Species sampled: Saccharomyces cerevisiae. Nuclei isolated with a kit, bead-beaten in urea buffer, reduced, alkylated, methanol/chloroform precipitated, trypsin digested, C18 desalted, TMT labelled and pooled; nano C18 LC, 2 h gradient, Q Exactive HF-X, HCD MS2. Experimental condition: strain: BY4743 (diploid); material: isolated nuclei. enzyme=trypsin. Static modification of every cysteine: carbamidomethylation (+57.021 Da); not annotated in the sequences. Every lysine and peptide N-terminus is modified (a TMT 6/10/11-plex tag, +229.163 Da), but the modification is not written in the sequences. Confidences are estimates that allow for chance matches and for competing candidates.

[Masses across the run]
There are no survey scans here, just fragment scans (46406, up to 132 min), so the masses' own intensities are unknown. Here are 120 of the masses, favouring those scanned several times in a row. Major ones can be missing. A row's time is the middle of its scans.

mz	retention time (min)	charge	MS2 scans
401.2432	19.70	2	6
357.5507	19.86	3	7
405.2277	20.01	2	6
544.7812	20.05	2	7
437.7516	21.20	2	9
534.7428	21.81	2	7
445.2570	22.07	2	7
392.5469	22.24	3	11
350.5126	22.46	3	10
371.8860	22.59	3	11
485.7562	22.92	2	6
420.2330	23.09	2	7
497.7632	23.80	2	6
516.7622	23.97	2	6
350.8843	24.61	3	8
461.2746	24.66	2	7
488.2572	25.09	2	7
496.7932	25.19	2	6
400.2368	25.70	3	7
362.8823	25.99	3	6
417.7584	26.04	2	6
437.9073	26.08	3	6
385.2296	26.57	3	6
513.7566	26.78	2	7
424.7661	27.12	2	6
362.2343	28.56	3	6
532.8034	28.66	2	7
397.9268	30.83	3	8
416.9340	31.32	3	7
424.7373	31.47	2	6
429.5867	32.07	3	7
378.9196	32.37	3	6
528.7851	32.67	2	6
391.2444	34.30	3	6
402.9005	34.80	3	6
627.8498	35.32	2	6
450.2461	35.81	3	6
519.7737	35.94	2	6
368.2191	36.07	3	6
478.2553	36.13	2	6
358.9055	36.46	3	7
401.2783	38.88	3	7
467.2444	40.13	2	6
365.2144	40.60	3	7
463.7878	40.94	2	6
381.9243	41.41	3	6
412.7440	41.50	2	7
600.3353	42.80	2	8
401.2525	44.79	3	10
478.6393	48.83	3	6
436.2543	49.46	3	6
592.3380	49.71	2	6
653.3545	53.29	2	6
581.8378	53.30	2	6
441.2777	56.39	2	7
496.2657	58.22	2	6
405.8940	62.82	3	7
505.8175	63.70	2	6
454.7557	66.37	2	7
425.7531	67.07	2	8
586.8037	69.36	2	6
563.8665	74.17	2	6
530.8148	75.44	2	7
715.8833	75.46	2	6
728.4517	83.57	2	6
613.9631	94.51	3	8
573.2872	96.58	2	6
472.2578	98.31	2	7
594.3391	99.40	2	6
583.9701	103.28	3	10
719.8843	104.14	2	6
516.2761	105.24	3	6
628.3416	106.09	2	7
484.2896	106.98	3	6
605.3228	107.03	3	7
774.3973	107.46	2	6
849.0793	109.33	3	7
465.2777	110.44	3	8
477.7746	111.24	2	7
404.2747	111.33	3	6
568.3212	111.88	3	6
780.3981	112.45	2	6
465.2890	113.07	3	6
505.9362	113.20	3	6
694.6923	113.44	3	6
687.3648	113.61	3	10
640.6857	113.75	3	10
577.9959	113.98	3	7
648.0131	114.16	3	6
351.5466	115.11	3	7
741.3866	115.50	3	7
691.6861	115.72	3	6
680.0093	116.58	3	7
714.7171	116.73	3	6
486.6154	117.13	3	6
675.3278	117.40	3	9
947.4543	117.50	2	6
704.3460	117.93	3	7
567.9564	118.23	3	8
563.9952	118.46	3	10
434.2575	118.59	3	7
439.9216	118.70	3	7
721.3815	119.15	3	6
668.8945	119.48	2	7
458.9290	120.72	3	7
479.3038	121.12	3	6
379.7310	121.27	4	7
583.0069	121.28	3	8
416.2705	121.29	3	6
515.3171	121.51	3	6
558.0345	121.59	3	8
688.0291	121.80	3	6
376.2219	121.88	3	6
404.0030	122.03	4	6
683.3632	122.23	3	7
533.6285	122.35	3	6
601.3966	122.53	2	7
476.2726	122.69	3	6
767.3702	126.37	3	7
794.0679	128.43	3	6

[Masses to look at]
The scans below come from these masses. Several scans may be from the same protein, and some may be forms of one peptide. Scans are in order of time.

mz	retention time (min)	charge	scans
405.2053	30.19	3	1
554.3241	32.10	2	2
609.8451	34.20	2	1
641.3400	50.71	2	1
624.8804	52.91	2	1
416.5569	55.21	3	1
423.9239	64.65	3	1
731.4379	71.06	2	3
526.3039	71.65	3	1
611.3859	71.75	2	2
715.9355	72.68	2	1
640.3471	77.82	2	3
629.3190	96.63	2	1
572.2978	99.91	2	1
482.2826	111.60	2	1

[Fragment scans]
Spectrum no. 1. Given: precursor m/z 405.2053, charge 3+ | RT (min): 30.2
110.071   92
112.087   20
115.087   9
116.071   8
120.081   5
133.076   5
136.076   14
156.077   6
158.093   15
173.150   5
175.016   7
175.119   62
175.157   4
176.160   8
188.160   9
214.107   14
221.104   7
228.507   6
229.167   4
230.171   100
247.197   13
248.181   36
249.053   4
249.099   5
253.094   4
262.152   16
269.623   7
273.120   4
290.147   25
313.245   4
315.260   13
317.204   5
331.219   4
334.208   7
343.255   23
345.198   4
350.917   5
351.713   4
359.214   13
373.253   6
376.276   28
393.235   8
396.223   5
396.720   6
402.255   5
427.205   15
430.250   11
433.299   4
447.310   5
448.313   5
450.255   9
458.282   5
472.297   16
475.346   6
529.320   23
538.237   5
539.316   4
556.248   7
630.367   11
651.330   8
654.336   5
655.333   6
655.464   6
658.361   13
Sequences that fit:
  IEGEEHDR (prob. 0.99)
Ions assigned: whole tag = 230.17 | immonium H = 110.07 | y(1) = 175.12 | y(2) = 290.15 | b(3) = 529.32 | b(1) = 343.26 | immonium R-NH3 = 112.09 | b(2) = 472.30 | y(3) = 427.21 | y(1)-NH3 = 158.09 | y(3)++ = 214.11 | a(1) = 315.26 | b(4) = 658.36 | a(4) = 630.37 | y(4) = 556.25 | y(4)-H2O++ = 269.62 | y(4)-H2O = 538.24 | y(2)-NH3 = 273.12 | internal HD = 253.09

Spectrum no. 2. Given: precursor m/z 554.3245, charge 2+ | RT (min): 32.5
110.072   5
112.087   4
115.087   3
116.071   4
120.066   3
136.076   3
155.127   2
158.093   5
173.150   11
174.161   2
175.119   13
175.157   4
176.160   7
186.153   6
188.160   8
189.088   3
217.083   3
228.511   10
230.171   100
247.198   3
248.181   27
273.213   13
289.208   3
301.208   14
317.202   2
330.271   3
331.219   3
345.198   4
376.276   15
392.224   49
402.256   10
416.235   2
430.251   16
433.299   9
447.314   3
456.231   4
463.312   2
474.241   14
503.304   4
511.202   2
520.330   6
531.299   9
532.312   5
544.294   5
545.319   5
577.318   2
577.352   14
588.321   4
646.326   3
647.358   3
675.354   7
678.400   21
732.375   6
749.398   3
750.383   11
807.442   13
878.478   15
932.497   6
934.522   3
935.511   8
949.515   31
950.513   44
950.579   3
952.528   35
Sequences that fit:
  AETGSGK (prob. 0.99)
Ions assigned: whole tag = 230.17 | y(5) = 678.40 | b(2) = 430.25 | y(1) = 376.28 | b(1) = 301.21 | y(4) = 577.35 | y(6) = 807.44 | a(1) = 273.21 | a(2) = 402.26 | b(3) = 531.30 | y(2) = 433.30 | b(5) = 675.35 | b(6) = 732.38 | y(3) = 520.33 | parent-H2O++ = 545.32 | b(4) = 588.32 | a(3) = 503.30 | a(5) = 647.36

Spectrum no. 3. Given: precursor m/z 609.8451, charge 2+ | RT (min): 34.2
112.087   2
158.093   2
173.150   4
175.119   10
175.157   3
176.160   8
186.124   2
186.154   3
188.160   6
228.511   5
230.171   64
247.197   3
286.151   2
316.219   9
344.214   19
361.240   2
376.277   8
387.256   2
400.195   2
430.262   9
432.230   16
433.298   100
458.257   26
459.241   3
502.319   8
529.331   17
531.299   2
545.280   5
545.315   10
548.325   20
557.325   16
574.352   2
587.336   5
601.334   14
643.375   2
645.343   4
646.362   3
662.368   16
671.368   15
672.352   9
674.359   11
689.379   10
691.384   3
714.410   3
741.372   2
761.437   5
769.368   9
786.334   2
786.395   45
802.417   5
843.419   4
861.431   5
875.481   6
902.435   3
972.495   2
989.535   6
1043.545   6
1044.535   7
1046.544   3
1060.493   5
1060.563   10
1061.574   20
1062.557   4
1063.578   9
Sequences that fit:
  NNVNN[Deamidated]GK (prob. 0.99)
Ions assigned: y(2) = 433.30 | whole tag = 230.17 | b(5) = 786.40 | b(2) = 458.26 | y(3) = 548.33 | b(1) = 344.21 | a(3) = 529.33 | y(4) = 662.37 | b(3) = 557.33 | b(4) = 671.37 | parent-NH3++ = 601.33 | a(1) = 316.22 | b(5)-NH3 = 769.37 | a(2) = 430.26 | y(1) = 376.28 | y(6) = 875.48 | y(5) = 761.44 | y(4)-NH3 = 645.34 | b(6) = 843.42 | a(4) = 643.38 | y(3)-NH3 = 531.30

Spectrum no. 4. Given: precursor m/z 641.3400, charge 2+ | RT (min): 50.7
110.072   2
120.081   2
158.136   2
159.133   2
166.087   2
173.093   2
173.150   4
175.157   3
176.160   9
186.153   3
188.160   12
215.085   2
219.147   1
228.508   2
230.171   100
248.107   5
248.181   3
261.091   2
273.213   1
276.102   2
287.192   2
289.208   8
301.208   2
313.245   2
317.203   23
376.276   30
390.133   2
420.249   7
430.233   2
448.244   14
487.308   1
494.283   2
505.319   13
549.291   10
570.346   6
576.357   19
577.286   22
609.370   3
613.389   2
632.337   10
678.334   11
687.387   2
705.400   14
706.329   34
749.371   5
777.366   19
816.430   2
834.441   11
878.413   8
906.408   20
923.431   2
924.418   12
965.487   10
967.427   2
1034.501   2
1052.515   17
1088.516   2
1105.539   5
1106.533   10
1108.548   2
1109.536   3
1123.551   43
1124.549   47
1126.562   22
Sequences that fit:
  SMEEAEK (prob. 0.99)
Ions assigned: whole tag = 230.17 | b(4) = 706.33 | y(1) = 376.28 | b(1) = 317.20 | b(3) = 577.29 | b(6) = 906.41 | y(3) = 576.36 | b(5) = 777.37 | y(4) = 705.40 | b(2) = 448.24 | y(2) = 505.32 | a(4) = 678.33 | y(5) = 834.44 | a(3) = 549.29 | y(6) = 965.49 | parent-H2O++ = 632.34 | a(6) = 878.41 | a(1) = 289.21 | a(2) = 420.25 | a(5) = 749.37 | y(5)-H2O = 816.43 | y(4)-H2O = 687.39 | internal ME = 261.09 | b(2)-H2O = 430.23 | internal MEE = 390.13 | y(2)-H2O = 487.31

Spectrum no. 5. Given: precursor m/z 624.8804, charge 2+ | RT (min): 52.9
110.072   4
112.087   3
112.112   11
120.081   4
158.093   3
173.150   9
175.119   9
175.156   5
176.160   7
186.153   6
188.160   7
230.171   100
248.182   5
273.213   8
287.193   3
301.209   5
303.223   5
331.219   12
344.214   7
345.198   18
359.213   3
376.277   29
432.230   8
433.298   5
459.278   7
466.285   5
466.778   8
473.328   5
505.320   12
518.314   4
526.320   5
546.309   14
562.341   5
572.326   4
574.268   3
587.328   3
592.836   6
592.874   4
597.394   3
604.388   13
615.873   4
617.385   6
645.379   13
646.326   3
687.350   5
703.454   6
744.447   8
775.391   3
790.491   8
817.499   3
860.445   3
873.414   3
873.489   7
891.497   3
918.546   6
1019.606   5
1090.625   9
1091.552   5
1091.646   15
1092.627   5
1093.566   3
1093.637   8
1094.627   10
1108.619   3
Sequences that fit:
  TQSVVEK (prob. 0.99)
Ions assigned: whole tag = 230.17 | y(1) = 376.28 | b(3) = 546.31 | b(4) = 645.38 | y(3) = 604.39 | b(1) = 331.22 | y(2) = 505.32 | b(5) = 744.45 | y(5) = 790.49 | b(2) = 459.28 | b(6) = 873.49 | y(6) = 918.55 | y(4) = 703.45 | a(4) = 617.39 | a(1) = 303.22 | parent-H2O++ = 615.87 | a(3) = 518.31

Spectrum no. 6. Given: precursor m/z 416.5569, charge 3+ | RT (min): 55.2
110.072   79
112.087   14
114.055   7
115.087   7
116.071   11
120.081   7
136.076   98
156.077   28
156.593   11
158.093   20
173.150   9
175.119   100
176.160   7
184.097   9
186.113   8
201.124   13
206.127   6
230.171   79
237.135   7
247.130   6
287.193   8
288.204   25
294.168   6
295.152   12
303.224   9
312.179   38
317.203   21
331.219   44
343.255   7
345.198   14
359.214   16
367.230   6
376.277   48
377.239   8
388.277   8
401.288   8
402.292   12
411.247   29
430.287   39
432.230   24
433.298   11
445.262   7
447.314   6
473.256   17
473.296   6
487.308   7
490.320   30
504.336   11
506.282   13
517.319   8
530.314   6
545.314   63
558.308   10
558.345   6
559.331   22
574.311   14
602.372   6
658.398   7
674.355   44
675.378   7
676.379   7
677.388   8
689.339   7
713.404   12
Sequences that fit:
  TVEDYVHR (prob. 0.99)
Ions assigned: y(1) = 175.12 | immonium Y = 136.08 | whole tag = 230.17 | immonium H = 110.07 | b(4) = 674.36 | b(1) = 331.22 | b(2) = 430.29 | y(2) = 312.18 | y(3) = 411.25 | b(3) = 559.33 | y(1)-NH3 = 158.09 | y(4) = 574.31 | immonium R-NH3 = 112.09 | y(2)-NH3 = 295.15 | a(2) = 402.29 | y(2)++ = 156.59 | a(1) = 303.22 | y(5) = 689.34 | internal VH = 237.14 | y(3)++ = 206.13 | y(2)-H2O = 294.17

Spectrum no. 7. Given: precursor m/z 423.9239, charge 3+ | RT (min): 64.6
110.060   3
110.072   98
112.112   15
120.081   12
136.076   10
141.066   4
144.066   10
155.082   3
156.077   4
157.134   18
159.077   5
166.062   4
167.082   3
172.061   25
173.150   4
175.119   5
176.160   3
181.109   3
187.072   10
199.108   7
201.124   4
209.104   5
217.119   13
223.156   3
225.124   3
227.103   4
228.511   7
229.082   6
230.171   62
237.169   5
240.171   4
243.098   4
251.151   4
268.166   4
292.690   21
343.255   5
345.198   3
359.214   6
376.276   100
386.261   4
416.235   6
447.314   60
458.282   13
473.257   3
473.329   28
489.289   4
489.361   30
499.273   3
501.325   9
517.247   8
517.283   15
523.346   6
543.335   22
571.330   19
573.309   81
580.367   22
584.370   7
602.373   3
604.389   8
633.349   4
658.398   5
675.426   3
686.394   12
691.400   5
Sequences that fit:
  LDDLHAK (prob. 0.80)
Ions assigned: y(1) = 376.28 | immonium H = 110.07 | b(3) = 573.31 | whole tag = 230.17 | y(2) = 447.31 | y(3)++ = 292.69 | b(2) = 458.28 | b(4) = 686.39 | y(3) = 584.37 | internal HA = 209.10 | a(4) = 658.40 | b(1) = 343.26 | internal LH = 251.15 | internal HA-CO = 181.11 | internal LH-CO = 223.16

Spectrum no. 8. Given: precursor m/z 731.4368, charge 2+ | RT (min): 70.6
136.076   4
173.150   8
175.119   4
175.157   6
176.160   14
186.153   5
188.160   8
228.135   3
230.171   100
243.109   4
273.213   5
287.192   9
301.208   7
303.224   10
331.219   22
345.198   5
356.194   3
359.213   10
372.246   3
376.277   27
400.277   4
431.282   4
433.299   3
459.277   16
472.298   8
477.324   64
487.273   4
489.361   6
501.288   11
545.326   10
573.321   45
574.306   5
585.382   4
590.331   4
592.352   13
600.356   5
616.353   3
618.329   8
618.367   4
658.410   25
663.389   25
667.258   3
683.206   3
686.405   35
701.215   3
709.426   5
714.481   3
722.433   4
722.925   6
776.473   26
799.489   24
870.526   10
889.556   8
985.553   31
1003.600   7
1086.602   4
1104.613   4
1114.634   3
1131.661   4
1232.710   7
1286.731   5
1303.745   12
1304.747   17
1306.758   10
Sequences that fit:
  TQNIIADTK (prob. 0.99)
Ions assigned: whole tag = 230.17 | y(2) = 477.32 | b(3) = 573.32 | b(4) = 686.41 | b(7) = 985.55 | y(1) = 376.28 | y(5) = 776.47 | y(4) = 663.39 | a(4) = 658.41 | b(5) = 799.49 | b(1) = 331.22 | b(2) = 459.28 | y(3) = 592.35 | a(3) = 545.33 | a(1) = 303.22 | b(6) = 870.53 | y(6) = 889.56 | y(7) = 1003.60 | parent-NH3++ = 722.93 | b(8) = 1086.60 | parent-H2O++ = 722.43 | y(8) = 1131.66 | a(2) = 431.28 | internal QN = 243.11 | y(8)-NH3 = 1114.63 | internal QNI = 356.19 | internal NI = 228.14

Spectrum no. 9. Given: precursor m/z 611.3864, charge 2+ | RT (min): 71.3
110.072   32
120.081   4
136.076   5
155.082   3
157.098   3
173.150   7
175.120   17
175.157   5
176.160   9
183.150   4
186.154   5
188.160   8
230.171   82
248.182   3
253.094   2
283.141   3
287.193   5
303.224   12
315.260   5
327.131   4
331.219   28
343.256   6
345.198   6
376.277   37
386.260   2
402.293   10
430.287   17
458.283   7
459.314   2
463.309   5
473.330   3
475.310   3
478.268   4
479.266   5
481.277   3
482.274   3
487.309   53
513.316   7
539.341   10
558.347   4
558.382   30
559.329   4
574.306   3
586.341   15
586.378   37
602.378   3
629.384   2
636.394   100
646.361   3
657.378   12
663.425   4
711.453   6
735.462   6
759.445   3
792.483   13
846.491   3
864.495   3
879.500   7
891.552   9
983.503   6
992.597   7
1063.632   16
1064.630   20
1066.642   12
Sequences that fit:
  TVGVPYK (prob. 0.99)
Ions assigned: y(3) = 636.39 | whole tag = 230.17 | b(3) = 487.31 | b(4) = 586.38 | y(1) = 376.28 | a(4) = 558.38 | b(1) = 331.22 | b(2) = 430.29 | y(5) = 792.48 | a(1) = 303.22 | a(2) = 402.29 | y(2) = 539.34 | y(6) = 891.55 | y(4) = 735.46 | immonium Y = 136.08 | b(6) = 846.49 | internal VG = 157.10 | parent-H2O++ = 602.38 | a(3) = 459.31

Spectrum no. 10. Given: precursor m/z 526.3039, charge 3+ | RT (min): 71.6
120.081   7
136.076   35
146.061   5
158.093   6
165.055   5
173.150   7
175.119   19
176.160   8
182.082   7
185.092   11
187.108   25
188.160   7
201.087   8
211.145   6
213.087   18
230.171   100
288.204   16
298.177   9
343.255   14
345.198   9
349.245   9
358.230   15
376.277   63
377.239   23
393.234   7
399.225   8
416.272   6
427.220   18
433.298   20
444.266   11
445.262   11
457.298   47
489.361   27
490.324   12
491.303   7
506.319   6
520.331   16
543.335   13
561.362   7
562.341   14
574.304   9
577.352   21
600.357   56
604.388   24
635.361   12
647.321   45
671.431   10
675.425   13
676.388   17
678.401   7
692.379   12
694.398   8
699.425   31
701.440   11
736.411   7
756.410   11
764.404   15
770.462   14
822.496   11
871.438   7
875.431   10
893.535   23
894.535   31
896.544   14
Compared with scan 2, this peptide measures about 469.26 Da heavier. Shared peaks include that scan's y(1), y(2), y(3), y(4) and y(5). Shifted by that mass: scan 2's b(1) to 770.46 (b(6) here).
Sequences that fit:
  DVVGVAETGSGK (prob. 0.99)
Ions assigned: whole tag = 230.17 | y(1) = 376.28 | b(4) = 600.36 | b(5) = 699.43 | y(4) = 577.35 | y(2) = 433.30 | y(3) = 520.33 | b(6) = 770.46 | b(3) = 543.34 | b(2) = 444.27 | a(5) = 671.43 | b(1) = 345.20 | y(5) = 678.40 | a(2) = 416.27

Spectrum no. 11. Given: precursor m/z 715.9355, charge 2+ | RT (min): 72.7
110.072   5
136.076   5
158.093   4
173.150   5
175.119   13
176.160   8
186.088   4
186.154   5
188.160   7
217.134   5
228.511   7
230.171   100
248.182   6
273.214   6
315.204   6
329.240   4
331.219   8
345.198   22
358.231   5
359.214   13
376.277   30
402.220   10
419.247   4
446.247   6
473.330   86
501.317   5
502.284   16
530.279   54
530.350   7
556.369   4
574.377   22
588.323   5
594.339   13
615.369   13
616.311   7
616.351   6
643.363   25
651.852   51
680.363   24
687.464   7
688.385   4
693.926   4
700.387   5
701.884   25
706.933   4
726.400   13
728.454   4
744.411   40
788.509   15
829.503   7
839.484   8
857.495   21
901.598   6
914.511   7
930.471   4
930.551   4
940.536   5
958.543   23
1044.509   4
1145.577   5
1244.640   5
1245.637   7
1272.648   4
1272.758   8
Sequences that fit:
  DGQITITPK (prob. 0.99)
Ions assigned: whole tag = 230.17 | y(2) = 473.33 | b(3) = 530.28 | b(5) = 744.41 | y(1) = 376.28 | b(4) = 643.36 | b(7) = 958.54 | b(1) = 345.20 | y(3) = 574.38 | b(6) = 857.50 | a(3) = 502.28 | y(5) = 788.51 | b(5)-H2O = 726.40 | a(4) = 615.37 | b(2) = 402.22 | b(6)-H2O = 839.48 | y(4) = 687.46 | a(6) = 829.50 | y(6) = 901.60 | b(7)-H2O = 940.54 | parent-H2O++ = 706.93 | internal GQ = 186.09 | internal GQ-CO = 158.09 | a(7) = 930.55 | y(3)-H2O = 556.37

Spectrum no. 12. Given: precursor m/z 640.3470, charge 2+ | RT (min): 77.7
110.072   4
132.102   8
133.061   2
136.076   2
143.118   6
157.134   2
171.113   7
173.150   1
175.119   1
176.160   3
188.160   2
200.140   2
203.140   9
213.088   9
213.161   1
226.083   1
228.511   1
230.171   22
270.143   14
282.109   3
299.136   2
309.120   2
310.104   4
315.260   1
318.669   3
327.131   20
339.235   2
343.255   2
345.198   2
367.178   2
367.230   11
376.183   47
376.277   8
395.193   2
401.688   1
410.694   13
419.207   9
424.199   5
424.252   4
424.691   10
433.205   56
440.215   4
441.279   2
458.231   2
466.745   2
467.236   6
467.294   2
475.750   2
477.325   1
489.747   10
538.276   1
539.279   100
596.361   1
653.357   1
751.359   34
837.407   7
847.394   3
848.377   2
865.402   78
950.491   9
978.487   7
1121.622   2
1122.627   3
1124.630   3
Sequences that fit:
  HGDPDNIVAL (prob. 0.99)
Ions assigned: b(3) = 539.28 | b(6) = 865.40 | b(6)++ = 433.21 | b(5)++ = 376.18 | b(5) = 751.36 | whole tag = 230.17 | internal PDN = 327.13 | b(1) = 367.23 | b(7)++ = 489.75 | b(6)-NH3++ = 424.69 | internal DP = 213.09 | y(2) = 203.14 | a(7) = 950.49 | y(1) = 132.10 | internal VA = 171.11 | a(6) = 837.41 | b(7) = 978.49 | internal VA-CO = 143.12 | b(6)-H2O++ = 424.20 | b(2) = 424.25 | immonium H = 110.07 | internal PDNI = 440.22 | b(6)-H2O = 847.39 | a(1) = 339.24 | b(5)-H2O++ = 367.18 | b(6)-NH3 = 848.38 | internal IV = 213.16

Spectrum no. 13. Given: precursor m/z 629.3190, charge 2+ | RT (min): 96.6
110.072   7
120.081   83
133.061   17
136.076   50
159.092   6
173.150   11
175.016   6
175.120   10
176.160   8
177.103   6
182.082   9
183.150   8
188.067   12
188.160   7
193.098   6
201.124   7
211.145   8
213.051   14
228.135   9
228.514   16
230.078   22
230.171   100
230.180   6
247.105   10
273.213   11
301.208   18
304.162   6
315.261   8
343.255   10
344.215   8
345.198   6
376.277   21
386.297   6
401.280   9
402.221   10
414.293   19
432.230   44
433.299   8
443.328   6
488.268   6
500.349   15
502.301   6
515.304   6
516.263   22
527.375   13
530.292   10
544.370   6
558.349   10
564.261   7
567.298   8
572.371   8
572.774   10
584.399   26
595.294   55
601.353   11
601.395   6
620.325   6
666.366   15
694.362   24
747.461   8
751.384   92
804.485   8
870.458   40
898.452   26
Sequences that fit:
  SDYVGFINN (prob. 0.99)
Ions assigned: whole tag = 230.17 | b(5) = 751.38 | immonium F = 120.08 | b(3) = 595.29 | immonium Y = 136.08 | b(2) = 432.23 | a(6) = 870.46 | b(6) = 898.45 | b(4) = 694.36 | y(2)-NH3 = 230.08 | y(1) = 133.06 | a(4) = 666.37 | y(2) = 247.11 | internal IN = 228.14 | a(3) = 567.30

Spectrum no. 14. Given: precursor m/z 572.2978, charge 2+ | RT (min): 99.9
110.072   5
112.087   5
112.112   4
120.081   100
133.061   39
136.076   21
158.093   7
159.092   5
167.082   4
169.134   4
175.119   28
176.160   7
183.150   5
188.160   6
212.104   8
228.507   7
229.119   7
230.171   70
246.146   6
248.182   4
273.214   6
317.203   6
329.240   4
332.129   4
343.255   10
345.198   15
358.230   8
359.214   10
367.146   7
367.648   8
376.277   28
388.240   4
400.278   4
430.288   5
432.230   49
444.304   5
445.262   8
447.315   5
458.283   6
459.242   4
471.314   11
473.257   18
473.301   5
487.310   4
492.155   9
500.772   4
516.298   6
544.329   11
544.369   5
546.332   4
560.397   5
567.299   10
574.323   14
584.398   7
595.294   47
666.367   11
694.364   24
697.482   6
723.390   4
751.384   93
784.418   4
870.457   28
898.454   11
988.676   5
Relative to scan 13, the neutral mass is about 114.04 Da lighter. Shared peaks include scan 13's b(2), b(3), b(4), b(5), b(6) and y(1).
Sequences that fit:
  SDYVGFIN (prob. 0.99)
Ions assigned: immonium F = 120.08 | b(5) = 751.38 | whole tag = 230.17 | b(2) = 432.23 | b(3) = 595.29 | y(1) = 133.06 | a(6) = 870.46 | b(4) = 694.36 | immonium Y = 136.08 | a(4) = 666.37 | b(6) = 898.45 | a(3) = 567.30 | y(2)-NH3 = 229.12 | y(2) = 246.15 | b(1) = 317.20 | a(5) = 723.39

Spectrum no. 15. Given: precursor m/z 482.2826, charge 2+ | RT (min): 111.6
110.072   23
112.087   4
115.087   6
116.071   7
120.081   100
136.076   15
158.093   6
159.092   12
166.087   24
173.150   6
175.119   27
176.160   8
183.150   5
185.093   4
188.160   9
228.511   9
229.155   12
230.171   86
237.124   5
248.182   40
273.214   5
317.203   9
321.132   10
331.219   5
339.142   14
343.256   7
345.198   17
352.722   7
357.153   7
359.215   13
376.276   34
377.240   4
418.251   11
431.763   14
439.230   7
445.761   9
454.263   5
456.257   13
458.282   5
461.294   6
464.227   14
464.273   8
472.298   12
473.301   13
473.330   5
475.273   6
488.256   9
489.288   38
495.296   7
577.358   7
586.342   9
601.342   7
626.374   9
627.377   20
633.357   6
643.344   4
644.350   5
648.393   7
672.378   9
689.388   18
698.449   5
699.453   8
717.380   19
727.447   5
Sequences that fit: unassigned

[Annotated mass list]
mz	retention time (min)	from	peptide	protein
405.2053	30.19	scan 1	IEGEEHDR	VAS1
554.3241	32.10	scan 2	AETGSGK	DBP3 (or a close relative)
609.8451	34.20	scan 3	NNVNN[Deamidated]GK	APE3
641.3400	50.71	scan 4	SMEEAEK	VAS1
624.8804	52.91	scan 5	TQSVVEK	VAS1
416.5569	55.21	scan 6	TVEDYVHR	DBP3
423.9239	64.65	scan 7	LDDLHAK (uncertain)	VAS1, if the peptide is right
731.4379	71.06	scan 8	TQNIIADTK	APE3
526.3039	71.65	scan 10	DVVGVAETGSGK	DBP3
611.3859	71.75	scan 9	TVGVPYK	APE3
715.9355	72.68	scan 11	DGQITITPK	VAS1
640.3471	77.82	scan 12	HGDPDNIVAL	APE3
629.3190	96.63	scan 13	SDYVGFINN	APE3
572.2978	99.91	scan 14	SDYVGFIN	APE3
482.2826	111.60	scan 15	unknown	-

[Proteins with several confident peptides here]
- Scans 1, 4, 5 and 11: 4 peptides of Valine--tRNA ligase, mitochondrial (VAS1, P07806). These scans cover residues 234-240, 541-549, 584-591 and 602-608 of its 1104 residues. Scan 7 may belong here too.
- Scans 2, 6 and 10: 3 peptides of ATP-dependent RNA helicase DBP3 (DBP3, P20447). These scans cover residues 151-162 and 439-446 of its 523 residues. 1 of the peptides could also come from a close relative.
- Scans 3, 8, 9, 12, 13 and 14: 6 peptides of Aminopeptidase Y (APE3, P37302). These scans cover residues 257-263, 293-311, 437-445 and 459-465 of its 537 residues.